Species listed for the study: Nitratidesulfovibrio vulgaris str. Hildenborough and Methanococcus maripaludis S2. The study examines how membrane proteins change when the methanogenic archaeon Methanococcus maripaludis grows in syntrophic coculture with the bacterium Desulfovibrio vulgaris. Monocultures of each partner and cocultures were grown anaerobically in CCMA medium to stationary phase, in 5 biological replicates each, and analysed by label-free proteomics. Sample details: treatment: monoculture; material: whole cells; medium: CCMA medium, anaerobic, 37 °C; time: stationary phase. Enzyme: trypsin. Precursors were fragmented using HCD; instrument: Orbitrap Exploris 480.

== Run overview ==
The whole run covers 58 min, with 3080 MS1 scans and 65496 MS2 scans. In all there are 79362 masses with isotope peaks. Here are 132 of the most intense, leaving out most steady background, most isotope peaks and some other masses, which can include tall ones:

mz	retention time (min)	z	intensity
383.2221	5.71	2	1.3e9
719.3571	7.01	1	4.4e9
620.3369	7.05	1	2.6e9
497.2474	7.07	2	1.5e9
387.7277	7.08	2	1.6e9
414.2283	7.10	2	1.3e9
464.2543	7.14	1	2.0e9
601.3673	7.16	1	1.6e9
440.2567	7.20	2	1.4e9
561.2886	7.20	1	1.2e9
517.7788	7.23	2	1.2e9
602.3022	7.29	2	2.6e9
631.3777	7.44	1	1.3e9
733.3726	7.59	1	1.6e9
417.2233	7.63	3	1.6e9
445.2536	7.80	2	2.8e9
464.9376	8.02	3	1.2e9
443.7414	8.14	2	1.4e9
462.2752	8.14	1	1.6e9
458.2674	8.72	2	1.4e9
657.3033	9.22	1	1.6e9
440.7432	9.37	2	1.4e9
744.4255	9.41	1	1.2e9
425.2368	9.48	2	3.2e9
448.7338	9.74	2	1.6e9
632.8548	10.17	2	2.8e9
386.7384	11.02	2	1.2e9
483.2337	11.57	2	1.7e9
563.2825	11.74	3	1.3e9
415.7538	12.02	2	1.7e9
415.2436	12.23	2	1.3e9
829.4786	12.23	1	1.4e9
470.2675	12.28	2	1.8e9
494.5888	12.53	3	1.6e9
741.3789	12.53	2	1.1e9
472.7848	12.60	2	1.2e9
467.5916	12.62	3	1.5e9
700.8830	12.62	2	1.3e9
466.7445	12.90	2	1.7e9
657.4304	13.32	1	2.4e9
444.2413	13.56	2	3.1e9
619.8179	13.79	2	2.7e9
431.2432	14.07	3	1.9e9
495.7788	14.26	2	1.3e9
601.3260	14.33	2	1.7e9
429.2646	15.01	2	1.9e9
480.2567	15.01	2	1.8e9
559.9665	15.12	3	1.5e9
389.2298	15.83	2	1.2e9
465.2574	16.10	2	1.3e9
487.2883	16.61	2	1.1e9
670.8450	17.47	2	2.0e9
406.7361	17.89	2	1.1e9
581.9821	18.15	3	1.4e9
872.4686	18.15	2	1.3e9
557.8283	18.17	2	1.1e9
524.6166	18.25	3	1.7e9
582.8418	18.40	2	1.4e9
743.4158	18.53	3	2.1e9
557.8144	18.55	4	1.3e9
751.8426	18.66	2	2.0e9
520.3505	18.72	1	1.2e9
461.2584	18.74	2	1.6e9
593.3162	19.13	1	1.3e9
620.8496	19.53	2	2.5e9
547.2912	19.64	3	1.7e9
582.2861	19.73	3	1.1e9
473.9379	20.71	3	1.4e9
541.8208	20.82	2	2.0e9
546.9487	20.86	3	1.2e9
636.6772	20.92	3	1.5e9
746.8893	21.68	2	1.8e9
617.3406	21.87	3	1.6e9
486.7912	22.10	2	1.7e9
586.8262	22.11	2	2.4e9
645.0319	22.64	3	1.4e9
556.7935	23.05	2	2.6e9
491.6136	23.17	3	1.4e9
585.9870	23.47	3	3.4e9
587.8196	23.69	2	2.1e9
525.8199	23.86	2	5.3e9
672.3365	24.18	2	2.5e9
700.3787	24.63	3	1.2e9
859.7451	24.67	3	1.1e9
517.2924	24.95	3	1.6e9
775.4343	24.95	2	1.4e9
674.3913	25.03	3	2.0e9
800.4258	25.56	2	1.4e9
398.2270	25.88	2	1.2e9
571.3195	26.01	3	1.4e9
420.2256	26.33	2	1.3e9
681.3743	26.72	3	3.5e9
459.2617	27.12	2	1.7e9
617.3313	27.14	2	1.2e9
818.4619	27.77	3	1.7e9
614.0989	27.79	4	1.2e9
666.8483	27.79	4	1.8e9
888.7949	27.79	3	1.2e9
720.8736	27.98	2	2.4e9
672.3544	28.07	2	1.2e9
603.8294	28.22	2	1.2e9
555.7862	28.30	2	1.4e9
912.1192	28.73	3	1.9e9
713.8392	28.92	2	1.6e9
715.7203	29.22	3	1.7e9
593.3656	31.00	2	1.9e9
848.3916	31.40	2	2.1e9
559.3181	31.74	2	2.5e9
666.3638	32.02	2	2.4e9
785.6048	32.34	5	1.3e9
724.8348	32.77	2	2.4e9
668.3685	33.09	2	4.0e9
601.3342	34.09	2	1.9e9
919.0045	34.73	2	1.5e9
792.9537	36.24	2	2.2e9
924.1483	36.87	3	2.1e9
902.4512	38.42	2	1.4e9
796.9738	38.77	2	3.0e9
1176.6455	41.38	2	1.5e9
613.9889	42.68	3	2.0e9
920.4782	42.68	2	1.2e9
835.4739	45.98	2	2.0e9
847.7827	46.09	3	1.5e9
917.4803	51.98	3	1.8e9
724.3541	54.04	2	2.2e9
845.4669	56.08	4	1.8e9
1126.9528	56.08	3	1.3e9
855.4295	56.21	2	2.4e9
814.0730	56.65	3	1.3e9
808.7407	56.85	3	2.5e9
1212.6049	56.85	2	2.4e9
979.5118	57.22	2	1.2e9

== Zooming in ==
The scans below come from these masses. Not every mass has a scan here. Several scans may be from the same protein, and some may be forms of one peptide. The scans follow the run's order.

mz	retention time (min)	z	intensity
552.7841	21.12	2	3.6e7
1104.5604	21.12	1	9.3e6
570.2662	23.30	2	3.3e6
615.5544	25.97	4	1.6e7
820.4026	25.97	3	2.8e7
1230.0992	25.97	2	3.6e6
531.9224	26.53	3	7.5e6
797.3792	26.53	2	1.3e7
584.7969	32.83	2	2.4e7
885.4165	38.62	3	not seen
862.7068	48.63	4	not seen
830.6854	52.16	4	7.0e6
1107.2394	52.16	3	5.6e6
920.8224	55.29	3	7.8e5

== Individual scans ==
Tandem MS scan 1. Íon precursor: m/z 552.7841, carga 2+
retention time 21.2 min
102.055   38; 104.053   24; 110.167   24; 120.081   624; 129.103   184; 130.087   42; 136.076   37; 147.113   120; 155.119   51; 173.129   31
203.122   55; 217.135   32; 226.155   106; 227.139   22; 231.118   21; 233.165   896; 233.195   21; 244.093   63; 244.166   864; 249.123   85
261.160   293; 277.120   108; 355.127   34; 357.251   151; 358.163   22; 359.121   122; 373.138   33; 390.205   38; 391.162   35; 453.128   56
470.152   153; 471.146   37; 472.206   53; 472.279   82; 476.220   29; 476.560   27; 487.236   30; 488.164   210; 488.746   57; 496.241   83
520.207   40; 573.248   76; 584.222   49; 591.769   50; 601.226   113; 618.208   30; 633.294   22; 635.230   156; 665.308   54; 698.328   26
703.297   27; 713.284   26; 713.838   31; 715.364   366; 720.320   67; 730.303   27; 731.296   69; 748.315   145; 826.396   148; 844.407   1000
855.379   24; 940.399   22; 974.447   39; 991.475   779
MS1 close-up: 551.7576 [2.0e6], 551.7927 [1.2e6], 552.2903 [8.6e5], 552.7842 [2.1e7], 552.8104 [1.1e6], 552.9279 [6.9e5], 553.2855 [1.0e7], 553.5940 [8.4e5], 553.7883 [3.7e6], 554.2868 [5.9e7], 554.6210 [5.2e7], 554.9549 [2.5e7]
Best candidate: IFENEDIPK
Reliability: near certain, 99%
From: RNA 2'-O-methyl modification protein (NOP5/NOP56) (MMP0596, Q6LZM8)
Peak annotations: [(102.055, "immonium E"), (120.081, "immonium F"), (129.103, "y(1)-H2O"), (130.087, "y(1)-NH3"), (147.113, "y(1)"), (226.155, "y(2)-H2O"), (227.139, "y(2)-NH3"), (233.165, "a(2)"), (244.093, "internal EN"), (244.166, "y(2)"), (249.123, "internal FE-CO"), (261.160, "b(2)"), (277.120, "internal FE"), (355.127, "internal ENE-H2O"), (357.251, "y(3)"), (358.163, "internal EDI"), (359.121, "internal NED"), (373.138, "internal ENE"), (390.205, "b(3)"), (391.162, "internal FEN"), (472.206, "internal NEDI"), (472.279, "y(4)"), (487.236, "y(8)-H2O++"), (488.164, "internal ENED"), (496.241, "y(8)++"), (520.207, "internal FENE"), (633.294, "b(5)"), (715.364, "y(6)"), (720.320, "a(6)"), (730.303, "b(6)-H2O"), (731.296, "b(6)-NH3"), (748.315, "b(6)"), (826.396, "y(7)-H2O"), (844.407, "y(7)"), (974.447, "y(8)-NH3"), (991.475, "y(8)")]

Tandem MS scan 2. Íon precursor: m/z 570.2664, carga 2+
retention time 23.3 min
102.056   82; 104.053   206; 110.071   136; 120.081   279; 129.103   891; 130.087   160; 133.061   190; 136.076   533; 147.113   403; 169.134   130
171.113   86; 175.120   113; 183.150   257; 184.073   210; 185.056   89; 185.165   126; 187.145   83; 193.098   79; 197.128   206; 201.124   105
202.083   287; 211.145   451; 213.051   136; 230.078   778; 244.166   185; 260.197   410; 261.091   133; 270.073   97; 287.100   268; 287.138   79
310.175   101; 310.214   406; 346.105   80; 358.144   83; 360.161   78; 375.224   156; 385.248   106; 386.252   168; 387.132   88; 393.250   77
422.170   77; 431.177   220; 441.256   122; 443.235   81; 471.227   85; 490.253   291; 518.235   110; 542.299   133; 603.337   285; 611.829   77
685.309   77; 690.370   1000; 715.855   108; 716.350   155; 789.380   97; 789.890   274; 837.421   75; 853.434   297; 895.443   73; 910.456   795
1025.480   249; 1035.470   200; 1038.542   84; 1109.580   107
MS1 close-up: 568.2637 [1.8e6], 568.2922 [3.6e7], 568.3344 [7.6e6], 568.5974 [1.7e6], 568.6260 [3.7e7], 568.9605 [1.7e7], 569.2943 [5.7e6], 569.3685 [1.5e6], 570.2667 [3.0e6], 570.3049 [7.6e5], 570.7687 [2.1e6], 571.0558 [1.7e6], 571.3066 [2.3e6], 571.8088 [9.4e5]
Best candidate: NDGYSLDDIK
Reliability: near certain, 99%
From: RNA 2'-O-methyl modification protein (NOP5/NOP56) (MMP0596, Q6LZM8)
Peak annotations: [(129.103, "y(1)-H2O"), (130.087, "y(1)-NH3"), (136.076, "immonium Y"), (147.113, "y(1)"), (201.124, "internal SL"), (202.083, "a(2)"), (213.051, "b(2)-NH3"), (230.078, "b(2)"), (260.197, "y(2)"), (270.073, "b(3)-NH3"), (287.100, "b(3)"), (375.224, "y(3)"), (431.177, "internal SLDD"), (490.253, "y(4)"), (603.337, "y(5)"), (690.370, "y(6)"), (853.434, "y(7)"), (910.456, "y(8)"), (1025.480, "y(9)")]

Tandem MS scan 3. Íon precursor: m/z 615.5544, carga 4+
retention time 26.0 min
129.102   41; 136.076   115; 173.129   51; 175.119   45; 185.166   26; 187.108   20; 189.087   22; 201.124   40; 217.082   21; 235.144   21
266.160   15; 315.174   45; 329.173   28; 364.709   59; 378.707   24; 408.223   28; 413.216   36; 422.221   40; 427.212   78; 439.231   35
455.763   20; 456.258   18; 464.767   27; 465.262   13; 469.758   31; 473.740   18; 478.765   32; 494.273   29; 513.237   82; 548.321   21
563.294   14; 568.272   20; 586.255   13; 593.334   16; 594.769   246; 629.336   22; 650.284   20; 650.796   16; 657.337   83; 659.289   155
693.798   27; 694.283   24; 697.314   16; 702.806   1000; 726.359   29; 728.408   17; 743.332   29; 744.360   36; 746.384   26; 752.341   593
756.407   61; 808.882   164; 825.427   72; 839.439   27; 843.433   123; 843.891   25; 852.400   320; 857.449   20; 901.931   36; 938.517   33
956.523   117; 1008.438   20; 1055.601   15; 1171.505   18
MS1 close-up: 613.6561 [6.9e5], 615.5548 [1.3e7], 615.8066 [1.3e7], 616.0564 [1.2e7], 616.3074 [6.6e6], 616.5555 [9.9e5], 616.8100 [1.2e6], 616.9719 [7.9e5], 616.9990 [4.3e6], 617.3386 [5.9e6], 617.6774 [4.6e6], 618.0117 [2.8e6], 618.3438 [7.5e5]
Best candidate: KHDIYVSLVSEYGDREEYTR
Reliability: near certain, 99%
From: RNA 2'-O-methyl modification protein (NOP5/NOP56) (MMP0596, Q6LZM8)
Peak annotations: [(136.076, "immonium Y"), (173.129, "internal SL-CO"), (175.119, "y(1)"), (187.108, "internal VS"), (189.087, "internal SE-CO"), (201.124, "internal SL"), (217.082, "internal SE"), (266.160, "b(2)"), (329.173, "b(5)++"), (378.707, "b(6)++"), (413.216, "b(7)-H2O++"), (422.221, "b(7)++"), (427.212, "y(6)++"), (439.231, "y(3)"), (469.758, "b(8)-H2O++"), (478.765, "b(8)++"), (494.273, "b(4)"), (513.237, "y(8)++"), (568.272, "y(4)"), (586.255, "y(9)-NH3++"), (594.769, "y(9)++"), (650.284, "y(10)-H2O++"), (657.337, "b(5)"), (659.289, "y(10)++"), (693.798, "y(11)-H2O++"), (697.314, "y(5)"), (702.806, "y(11)++"), (728.408, "a(6)"), (743.332, "y(12)-H2O++"), (746.384, "b(13)++"), (752.341, "y(12)++"), (756.407, "b(6)"), (808.882, "y(13)++"), (825.427, "b(7)-H2O"), (843.433, "b(7)"), (843.891, "y(14)-NH3++"), (852.400, "y(14)++"), (901.931, "y(15)++"), (938.517, "b(8)-H2O"), (956.523, "b(8)"), (1008.438, "y(8)-NH3"), (1055.601, "b(9)"), (1171.505, "y(9)-NH3")]

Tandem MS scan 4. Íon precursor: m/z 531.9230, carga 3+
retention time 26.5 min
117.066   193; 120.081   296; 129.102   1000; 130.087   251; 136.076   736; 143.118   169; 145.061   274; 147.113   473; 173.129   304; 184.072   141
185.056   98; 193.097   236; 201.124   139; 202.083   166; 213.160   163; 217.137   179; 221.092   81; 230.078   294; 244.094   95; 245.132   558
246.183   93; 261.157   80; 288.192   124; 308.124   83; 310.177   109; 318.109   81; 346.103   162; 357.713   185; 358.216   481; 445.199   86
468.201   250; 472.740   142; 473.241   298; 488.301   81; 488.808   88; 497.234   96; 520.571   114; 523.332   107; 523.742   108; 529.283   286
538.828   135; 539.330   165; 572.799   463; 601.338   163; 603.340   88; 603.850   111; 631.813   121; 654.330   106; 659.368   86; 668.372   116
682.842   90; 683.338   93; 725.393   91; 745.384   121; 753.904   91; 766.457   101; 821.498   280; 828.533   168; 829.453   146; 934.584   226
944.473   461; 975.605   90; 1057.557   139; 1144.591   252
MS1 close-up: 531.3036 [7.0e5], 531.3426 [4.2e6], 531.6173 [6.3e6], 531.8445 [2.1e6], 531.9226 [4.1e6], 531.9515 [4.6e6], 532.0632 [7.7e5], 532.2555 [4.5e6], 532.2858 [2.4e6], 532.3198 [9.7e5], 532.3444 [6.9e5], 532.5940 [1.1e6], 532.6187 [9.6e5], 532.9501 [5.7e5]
Relative to scan 2, this peptide measures about 454.23 Da heavier. The peaks in common include scan 2's b(2) and y(1). Moved by the same mass: that scan's y(3) to 829.453 (y(6) here), y(4) to 944.473 (y(7) here), y(5) to 1057.557 (y(8) here), y(6) to 1144.591 (y(9) here).
Best candidate: NDGYSLDDIKYYK
Reliability: near certain, 99%
From: RNA 2'-O-methyl modification protein (NOP5/NOP56) (MMP0596, Q6LZM8)
Peak annotations: [(129.102, "y(1)-H2O"), (130.087, "y(1)-NH3"), (136.076, "immonium Y"), (147.113, "y(1)"), (202.083, "a(2)"), (230.078, "b(2)"), (308.124, "internal GYS"), (310.177, "y(2)"), (357.713, "y(5)++"), (472.740, "y(7)++"), (473.241, "y(3)"), (529.283, "y(8)++"), (572.799, "y(9)++"), (601.338, "y(4)"), (654.330, "y(10)++"), (682.842, "y(11)++"), (683.338, "y(11)++ M+1"), (829.453, "y(6)"), (944.473, "y(7)"), (1057.557, "y(8)"), (1144.591, "y(9)")]

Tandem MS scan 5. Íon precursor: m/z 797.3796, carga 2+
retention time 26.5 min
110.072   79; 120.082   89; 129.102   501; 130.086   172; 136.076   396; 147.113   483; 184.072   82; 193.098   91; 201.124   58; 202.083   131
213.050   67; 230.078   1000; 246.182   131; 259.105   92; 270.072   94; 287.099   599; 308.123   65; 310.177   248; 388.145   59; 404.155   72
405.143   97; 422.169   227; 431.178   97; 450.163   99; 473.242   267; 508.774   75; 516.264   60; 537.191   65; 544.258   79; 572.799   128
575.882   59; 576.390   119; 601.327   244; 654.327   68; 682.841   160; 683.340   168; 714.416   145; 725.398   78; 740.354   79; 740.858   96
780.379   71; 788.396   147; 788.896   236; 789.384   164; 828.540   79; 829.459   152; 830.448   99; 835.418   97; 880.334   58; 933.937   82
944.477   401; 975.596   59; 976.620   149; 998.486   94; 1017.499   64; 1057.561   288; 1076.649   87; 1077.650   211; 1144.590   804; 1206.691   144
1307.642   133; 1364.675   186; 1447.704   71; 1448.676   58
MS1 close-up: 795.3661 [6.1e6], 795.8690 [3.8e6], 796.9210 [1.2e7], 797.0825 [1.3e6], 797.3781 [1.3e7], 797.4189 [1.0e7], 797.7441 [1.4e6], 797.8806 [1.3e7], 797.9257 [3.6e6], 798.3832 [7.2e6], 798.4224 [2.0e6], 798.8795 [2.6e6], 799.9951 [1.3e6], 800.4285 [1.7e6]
The same neutral mass as scan 4, at another charge and at about the same time. The peaks in common include that scan's y(2), y(3), y(7), y(8), y(9), y(9)++, y(10)++ and y(11)++.
Best candidate: NDGYSLDDIKYYK
Reliability: near certain, 99%
From: RNA 2'-O-methyl modification protein (NOP5/NOP56) (MMP0596, Q6LZM8)
Peak annotations: [(129.102, "y(1)-H2O"), (130.086, "y(1)-NH3"), (136.076, "immonium Y"), (147.113, "y(1)"), (201.124, "internal SL"), (202.083, "a(2)"), (213.050, "b(2)-NH3"), (230.078, "b(2)"), (259.105, "a(3)"), (270.072, "b(3)-NH3"), (287.099, "b(3)"), (308.123, "internal GYS"), (310.177, "y(2)"), (422.169, "a(4)"), (431.178, "internal SLDD"), (450.163, "b(4)"), (473.242, "y(3)"), (537.191, "b(5)"), (572.799, "y(9)++"), (654.327, "y(10)++"), (682.841, "y(11)++"), (683.340, "y(11)++ M+1"), (714.416, "y(5)"), (740.354, "y(12)++"), (740.858, "y(12)++ M+1"), (880.334, "b(8)"), (944.477, "y(7)"), (1057.561, "y(8)"), (1144.590, "y(9)"), (1364.675, "y(11)")]

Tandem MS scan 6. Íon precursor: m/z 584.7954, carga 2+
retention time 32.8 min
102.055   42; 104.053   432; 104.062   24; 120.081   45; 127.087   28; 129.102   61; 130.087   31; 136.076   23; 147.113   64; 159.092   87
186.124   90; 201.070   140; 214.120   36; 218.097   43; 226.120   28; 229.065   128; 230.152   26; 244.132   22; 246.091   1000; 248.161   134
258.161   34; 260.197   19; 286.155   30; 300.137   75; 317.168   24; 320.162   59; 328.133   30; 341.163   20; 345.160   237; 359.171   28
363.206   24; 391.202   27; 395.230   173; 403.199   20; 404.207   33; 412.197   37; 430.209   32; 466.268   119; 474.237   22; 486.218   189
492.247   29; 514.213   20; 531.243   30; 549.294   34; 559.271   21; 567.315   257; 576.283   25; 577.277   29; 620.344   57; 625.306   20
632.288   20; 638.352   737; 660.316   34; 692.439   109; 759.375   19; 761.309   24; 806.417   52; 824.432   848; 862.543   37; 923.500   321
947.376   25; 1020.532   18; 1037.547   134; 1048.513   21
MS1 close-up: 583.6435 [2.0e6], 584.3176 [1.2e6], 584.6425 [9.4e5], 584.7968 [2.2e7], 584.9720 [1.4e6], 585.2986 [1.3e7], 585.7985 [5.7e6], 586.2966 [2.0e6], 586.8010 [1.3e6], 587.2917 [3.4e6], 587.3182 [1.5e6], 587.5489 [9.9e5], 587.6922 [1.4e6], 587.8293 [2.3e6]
Best candidate: MNVWATAFTK
Reliability: near certain, 99%
From: RNA 2'-O-methyl modification protein (NOP5/NOP56) (MMP0596, Q6LZM8)
Peak annotations: [(104.053, "immonium M"), (120.081, "immonium F"), (129.102, "y(1)-H2O"), (130.087, "y(1)-NH3"), (147.113, "y(1)"), (159.092, "immonium W"), (186.124, "internal NV-CO"), (214.120, "internal NV"), (218.097, "a(2)"), (226.120, "internal ATA-H2O"), (229.065, "b(2)-NH3"), (230.152, "y(2)-H2O"), (244.132, "internal ATA"), (246.091, "b(2)"), (248.161, "y(2)"), (258.161, "internal VW-CO"), (286.155, "internal VW"), (317.168, "a(3)"), (320.162, "internal TAF"), (328.133, "b(3)-NH3"), (341.163, "internal WAT-H2O"), (345.160, "b(3)"), (359.171, "internal WAT"), (391.202, "internal ATAF"), (395.230, "y(3)"), (404.207, "y(7)-NH3++"), (430.209, "internal WATA"), (466.268, "y(4)"), (514.213, "b(4)-NH3"), (531.243, "b(4)"), (567.315, "y(5)"), (576.283, "parent-NH3++"), (620.344, "y(6)-H2O"), (638.352, "y(6)"), (806.417, "y(7)-H2O"), (824.432, "y(7)"), (923.500, "y(8)"), (1037.547, "y(9)")]

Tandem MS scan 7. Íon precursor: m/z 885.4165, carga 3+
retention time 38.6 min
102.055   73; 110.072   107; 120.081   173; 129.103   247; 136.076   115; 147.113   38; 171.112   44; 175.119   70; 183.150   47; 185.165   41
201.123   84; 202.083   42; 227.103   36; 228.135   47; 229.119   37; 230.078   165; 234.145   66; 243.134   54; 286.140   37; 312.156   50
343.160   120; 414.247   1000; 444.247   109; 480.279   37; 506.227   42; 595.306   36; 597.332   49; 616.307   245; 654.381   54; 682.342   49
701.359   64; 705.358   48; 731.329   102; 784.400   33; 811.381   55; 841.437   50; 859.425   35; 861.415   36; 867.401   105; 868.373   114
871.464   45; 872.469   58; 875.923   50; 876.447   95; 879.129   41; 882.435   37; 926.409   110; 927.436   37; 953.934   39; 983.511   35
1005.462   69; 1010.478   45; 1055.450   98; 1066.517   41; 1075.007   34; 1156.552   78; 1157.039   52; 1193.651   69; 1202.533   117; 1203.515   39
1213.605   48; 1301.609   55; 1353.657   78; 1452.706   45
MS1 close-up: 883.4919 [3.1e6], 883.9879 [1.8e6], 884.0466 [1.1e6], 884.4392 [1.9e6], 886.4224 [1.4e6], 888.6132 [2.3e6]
Best candidate: DNLYELGQKYEVFEDESDFVSK
Reliability: near certain, 99%
From: RNA 2'-O-methyl modification protein (NOP5/NOP56) (MMP0596, Q6LZM8)
Peak annotations: [(102.055, "immonium E"), (120.081, "immonium F"), (129.103, "y(1)-H2O"), (136.076, "immonium Y"), (147.113, "y(1)"), (202.083, "a(2)"), (230.078, "b(2)"), (234.145, "y(2)"), (343.160, "b(3)"), (480.279, "y(4)"), (506.227, "b(4)"), (595.306, "y(5)"), (682.342, "y(6)"), (731.329, "b(6)-NH3"), (811.381, "y(7)"), (861.415, "y(14)++"), (926.409, "y(8)"), (953.934, "y(16)++"), (1010.478, "y(17)++"), (1055.450, "y(9)"), (1075.007, "y(18)++"), (1156.552, "y(19)++"), (1202.533, "y(10)"), (1301.609, "y(11)"), (1353.657, "b(11)"), (1452.706, "b(12)")]

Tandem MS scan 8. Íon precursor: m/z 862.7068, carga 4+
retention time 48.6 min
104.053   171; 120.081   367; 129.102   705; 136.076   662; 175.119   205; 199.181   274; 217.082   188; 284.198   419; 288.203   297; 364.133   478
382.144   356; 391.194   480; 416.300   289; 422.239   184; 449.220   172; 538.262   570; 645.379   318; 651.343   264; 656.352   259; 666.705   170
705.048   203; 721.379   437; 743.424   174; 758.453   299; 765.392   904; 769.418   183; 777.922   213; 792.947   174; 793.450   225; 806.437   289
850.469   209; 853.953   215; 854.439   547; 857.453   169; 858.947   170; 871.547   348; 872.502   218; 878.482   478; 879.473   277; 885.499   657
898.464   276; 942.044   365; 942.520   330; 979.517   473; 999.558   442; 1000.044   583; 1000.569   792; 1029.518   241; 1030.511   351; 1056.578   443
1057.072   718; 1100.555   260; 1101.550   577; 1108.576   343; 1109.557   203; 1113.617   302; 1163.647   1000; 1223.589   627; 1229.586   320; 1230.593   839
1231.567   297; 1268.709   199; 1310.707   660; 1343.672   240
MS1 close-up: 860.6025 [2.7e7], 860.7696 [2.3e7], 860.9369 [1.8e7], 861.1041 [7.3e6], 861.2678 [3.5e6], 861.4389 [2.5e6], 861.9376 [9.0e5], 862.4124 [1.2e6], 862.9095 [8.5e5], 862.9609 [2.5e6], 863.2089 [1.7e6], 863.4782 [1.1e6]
Best candidate: KSSEQKDKLIVQTVNALDNLDETLNLFSER
Reliability: near certain, 99%
From: RNA 2'-O-methyl modification protein (NOP5/NOP56) (MMP0596, Q6LZM8)
Peak annotations: [(120.081, "immonium F"), (175.119, "y(1)"), (391.194, "y(3)"), (538.262, "y(4)"), (651.343, "y(5)"), (666.705, "b(18)+++"), (743.424, "b(13)++"), (765.392, "y(6)"), (792.947, "b(14)++"), (793.450, "b(14)++ M+1"), (857.453, "b(23)+++"), (878.482, "y(7)"), (885.499, "b(16)++"), (942.044, "b(17)++"), (979.517, "y(8)"), (999.558, "b(18)++"), (1056.578, "b(19)++"), (1057.072, "b(19)++ M+1"), (1108.576, "y(9)"), (1223.589, "y(10)")]
Apparently also in the isolation window: MSYIEAMELAYFGAK [z=2] - b(3) 382.144, y(4) 422.239, y(9) 1029.518, y(10) 1100.555, y(11) 1229.586

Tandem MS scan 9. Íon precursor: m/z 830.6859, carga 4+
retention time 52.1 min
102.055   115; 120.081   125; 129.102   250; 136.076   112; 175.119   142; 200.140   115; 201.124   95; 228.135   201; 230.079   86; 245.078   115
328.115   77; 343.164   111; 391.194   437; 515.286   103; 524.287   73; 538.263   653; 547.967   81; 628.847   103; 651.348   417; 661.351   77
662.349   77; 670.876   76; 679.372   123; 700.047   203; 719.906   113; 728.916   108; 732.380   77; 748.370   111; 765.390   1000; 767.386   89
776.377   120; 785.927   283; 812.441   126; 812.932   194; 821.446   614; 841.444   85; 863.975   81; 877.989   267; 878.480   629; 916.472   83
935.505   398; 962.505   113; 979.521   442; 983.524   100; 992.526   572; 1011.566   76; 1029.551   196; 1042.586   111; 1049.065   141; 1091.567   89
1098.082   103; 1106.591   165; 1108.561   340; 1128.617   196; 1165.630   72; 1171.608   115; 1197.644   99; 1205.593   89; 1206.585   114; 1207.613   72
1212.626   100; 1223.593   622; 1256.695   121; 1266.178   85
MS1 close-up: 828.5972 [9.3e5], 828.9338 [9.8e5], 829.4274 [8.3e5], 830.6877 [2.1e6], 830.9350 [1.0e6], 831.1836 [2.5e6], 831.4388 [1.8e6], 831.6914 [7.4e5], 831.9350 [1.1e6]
Relative to scan 8, the neutral mass is about 128.08 Da lighter. Shared peaks include scan 8's y(3), y(4), y(5), y(6), y(7), y(8), y(9) and y(10). Shifted by that mass, divided by the ion's charge: that scan's b(13)++ to 679.372 (b(12)++ here), b(16)++ to 821.446 (b(15)++ here), b(17)++ to 877.989 (b(16)++ here), b(18)++ to 935.505 (b(17)++ here), b(19)++ to 992.526 (b(18)++ here).
Best candidate: SSEQKDKLIVQTVNALDNLDETLNLFSER
Reliability: near certain, 99%
From: RNA 2'-O-methyl modification protein (NOP5/NOP56) (MMP0596, Q6LZM8)
Peak annotations: [(102.055, "immonium E"), (120.081, "immonium F"), (175.119, "y(1)"), (200.140, "internal VQ-CO"), (201.124, "internal TV"), (228.135, "internal VQ"), (230.079, "internal DN"), (245.078, "internal DE"), (343.164, "internal LDN"), (391.194, "y(3)"), (515.286, "b(9)++"), (524.287, "b(14)+++"), (538.263, "y(4)"), (547.967, "b(15)+++"), (628.847, "b(11)++"), (651.348, "y(5)"), (679.372, "b(12)++"), (719.906, "b(13)-H2O++"), (748.370, "y(6)-NH3"), (765.390, "y(6)"), (785.927, "b(14)++"), (812.441, "b(15)-H2O++"), (812.932, "b(15)-NH3++"), (821.446, "b(15)++"), (877.989, "b(16)++"), (878.480, "y(7)"), (916.472, "b(8)"), (935.505, "b(17)++"), (962.505, "y(8)-NH3"), (979.521, "y(8)"), (983.524, "b(18)-H2O++"), (992.526, "b(18)++"), (1029.551, "b(9)"), (1049.065, "b(19)++"), (1108.561, "y(9)"), (1128.617, "b(10)"), (1205.593, "y(10)-H2O"), (1212.626, "b(22)-H2O++"), (1223.593, "y(10)"), (1256.695, "b(11)")]

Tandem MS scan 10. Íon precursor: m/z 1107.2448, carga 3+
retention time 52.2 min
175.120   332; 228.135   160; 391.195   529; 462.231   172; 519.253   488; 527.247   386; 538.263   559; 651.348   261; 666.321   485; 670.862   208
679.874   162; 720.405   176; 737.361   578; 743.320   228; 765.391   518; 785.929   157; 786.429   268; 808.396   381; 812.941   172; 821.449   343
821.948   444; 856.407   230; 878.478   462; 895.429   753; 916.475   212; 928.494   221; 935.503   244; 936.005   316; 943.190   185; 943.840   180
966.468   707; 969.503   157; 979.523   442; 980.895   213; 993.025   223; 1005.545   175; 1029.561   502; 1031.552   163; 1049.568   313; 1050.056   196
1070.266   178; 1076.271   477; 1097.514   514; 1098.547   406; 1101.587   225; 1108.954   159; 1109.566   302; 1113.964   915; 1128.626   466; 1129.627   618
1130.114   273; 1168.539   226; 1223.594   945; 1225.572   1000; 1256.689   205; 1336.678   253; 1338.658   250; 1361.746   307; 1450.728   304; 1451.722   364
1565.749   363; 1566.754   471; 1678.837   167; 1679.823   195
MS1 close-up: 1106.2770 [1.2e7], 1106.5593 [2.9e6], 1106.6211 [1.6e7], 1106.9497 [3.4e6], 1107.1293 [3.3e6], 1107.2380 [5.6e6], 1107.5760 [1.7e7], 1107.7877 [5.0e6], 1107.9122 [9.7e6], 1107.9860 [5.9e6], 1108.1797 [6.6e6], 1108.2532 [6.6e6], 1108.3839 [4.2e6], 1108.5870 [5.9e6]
Same neutral mass as scan 9, at another charge and at about the same time. Shared peaks include scan 9's y(1), y(3), y(4), y(5), y(6), y(7), y(8) and y(10).
Best candidate: SSEQKDKLIVQTVNALDNLDETLNLFSER
Reliability: near certain, 99%
From: RNA 2'-O-methyl modification protein (NOP5/NOP56) (MMP0596, Q6LZM8)
Peak annotations: [(175.120, "y(1)"), (391.195, "y(3)"), (538.263, "y(4)"), (651.348, "y(5)"), (670.862, "b(12)-NH3++"), (765.391, "y(6)"), (785.929, "b(14)++"), (786.429, "b(14)++ M+1"), (821.449, "b(15)++"), (821.948, "b(15)++ M+1"), (878.478, "y(7)"), (916.475, "b(8)"), (935.503, "b(17)++"), (936.005, "b(17)++ M+1"), (979.523, "y(8)"), (1029.561, "b(9)"), (1128.626, "b(10)"), (1129.627, "b(10) M+1"), (1223.594, "y(10)"), (1256.689, "b(11)"), (1336.678, "y(11)"), (1450.728, "y(12)"), (1451.722, "y(12) M+1"), (1565.749, "y(13)"), (1566.754, "y(13) M+1"), (1678.837, "y(14)")]

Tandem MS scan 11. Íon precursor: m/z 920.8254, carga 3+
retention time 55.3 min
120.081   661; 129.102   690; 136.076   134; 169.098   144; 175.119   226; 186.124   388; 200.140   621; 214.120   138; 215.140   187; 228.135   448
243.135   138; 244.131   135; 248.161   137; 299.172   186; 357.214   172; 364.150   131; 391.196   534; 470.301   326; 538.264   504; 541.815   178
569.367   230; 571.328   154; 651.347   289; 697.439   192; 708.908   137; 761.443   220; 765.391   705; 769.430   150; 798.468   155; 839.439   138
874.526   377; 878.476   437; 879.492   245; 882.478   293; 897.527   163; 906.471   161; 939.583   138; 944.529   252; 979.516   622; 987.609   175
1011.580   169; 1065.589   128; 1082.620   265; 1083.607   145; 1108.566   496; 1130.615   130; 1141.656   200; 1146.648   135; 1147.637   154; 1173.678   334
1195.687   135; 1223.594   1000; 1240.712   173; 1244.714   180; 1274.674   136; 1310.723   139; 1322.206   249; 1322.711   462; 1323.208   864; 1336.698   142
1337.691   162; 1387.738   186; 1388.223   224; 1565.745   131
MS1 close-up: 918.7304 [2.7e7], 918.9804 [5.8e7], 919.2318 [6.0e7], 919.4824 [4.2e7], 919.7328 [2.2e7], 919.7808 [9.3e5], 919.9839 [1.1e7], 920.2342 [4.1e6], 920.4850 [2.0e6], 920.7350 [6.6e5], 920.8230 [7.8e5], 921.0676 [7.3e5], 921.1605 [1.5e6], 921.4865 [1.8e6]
Against scan 10, this peptide measures about 559.26 Da lighter. Recurring here: that scan's y(4), y(5), y(6), y(7), y(8), y(10), y(11) and y(13). Shifted by that mass, divided by the ion's charge: scan 10's b(8) to 357.214 (b(3) here), b(9) to 470.301 (b(4) here), b(10) to 569.367 (b(5) here), b(15)++ to 541.815 (b(10)++ here).
Best candidate: DKLIVQTVNALDNLDETLNLFSER
Reliability: near certain, 99%
From: RNA 2'-O-methyl modification protein (NOP5/NOP56) (MMP0596, Q6LZM8)
Peak annotations: [(120.081, "immonium F"), (175.119, "y(1)"), (186.124, "internal VN-CO"), (200.140, "internal VQ-CO"), (214.120, "internal VN"), (215.140, "internal TL"), (228.135, "internal VQ"), (244.131, "b(2)"), (299.172, "internal NAL"), (357.214, "b(3)"), (364.150, "internal FSE"), (391.196, "y(3)"), (470.301, "b(4)"), (538.264, "y(4)"), (541.815, "b(10)++"), (569.367, "b(5)"), (651.347, "y(5)"), (765.391, "y(6)"), (769.430, "b(14)++"), (798.468, "b(7)"), (878.476, "y(7)"), (882.478, "b(16)-H2O++"), (897.527, "b(8)"), (979.516, "y(8)"), (1011.580, "b(9)"), (1065.589, "b(10)-NH3"), (1082.620, "b(10)"), (1108.566, "y(9)"), (1195.687, "b(11)"), (1223.594, "y(10)"), (1310.723, "b(12)"), (1323.208, "y(23)++"), (1336.698, "y(11)"), (1337.691, "y(11) M+1"), (1565.745, "y(13)")]

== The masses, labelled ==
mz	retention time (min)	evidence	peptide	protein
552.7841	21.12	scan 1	IFENEDIPK	RNA 2'-O-methyl modification protein (NOP5/NOP56) (Q6LZM8)
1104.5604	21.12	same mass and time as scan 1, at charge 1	IFENEDIPK	RNA 2'-O-methyl modification protein (NOP5/NOP56) (Q6LZM8)
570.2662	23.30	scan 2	NDGYSLDDIK	RNA 2'-O-methyl modification protein (NOP5/NOP56) (Q6LZM8)
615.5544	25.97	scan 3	KHDIYVSLVSEYGDREEYTR	RNA 2'-O-methyl modification protein (NOP5/NOP56) (Q6LZM8)
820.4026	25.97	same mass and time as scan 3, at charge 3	KHDIYVSLVSEYGDREEYTR	RNA 2'-O-methyl modification protein (NOP5/NOP56) (Q6LZM8)
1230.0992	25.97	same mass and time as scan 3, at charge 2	KHDIYVSLVSEYGDREEYTR	RNA 2'-O-methyl modification protein (NOP5/NOP56) (Q6LZM8)
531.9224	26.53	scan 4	NDGYSLDDIKYYK	RNA 2'-O-methyl modification protein (NOP5/NOP56) (Q6LZM8)
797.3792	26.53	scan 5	NDGYSLDDIKYYK	RNA 2'-O-methyl modification protein (NOP5/NOP56) (Q6LZM8)
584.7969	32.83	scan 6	MNVWATAFTK	RNA 2'-O-methyl modification protein (NOP5/NOP56) (Q6LZM8)
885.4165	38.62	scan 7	DNLYELGQKYEVFEDESDFVSK	RNA 2'-O-methyl modification protein (NOP5/NOP56) (Q6LZM8)
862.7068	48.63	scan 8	KSSEQKDKLIVQTVNALDNLDETLNLFSER	RNA 2'-O-methyl modification protein (NOP5/NOP56) (Q6LZM8)
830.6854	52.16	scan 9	SSEQKDKLIVQTVNALDNLDETLNLFSER	RNA 2'-O-methyl modification protein (NOP5/NOP56) (Q6LZM8)
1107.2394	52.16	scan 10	SSEQKDKLIVQTVNALDNLDETLNLFSER	RNA 2'-O-methyl modification protein (NOP5/NOP56) (Q6LZM8)
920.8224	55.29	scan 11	DKLIVQTVNALDNLDETLNLFSER	RNA 2'-O-methyl modification protein (NOP5/NOP56) (Q6LZM8)

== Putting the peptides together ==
- Scans 1, 2, 3, 4, 5, 6, 7, 8, 9, 10 and 11: 9 peptides of RNA 2'-O-methyl modification protein (NOP5/NOP56) (MMP0596, Q6LZM8). These scans cover residues 20-41, 85-116, 121-150 and 168-187 of its 476 residues.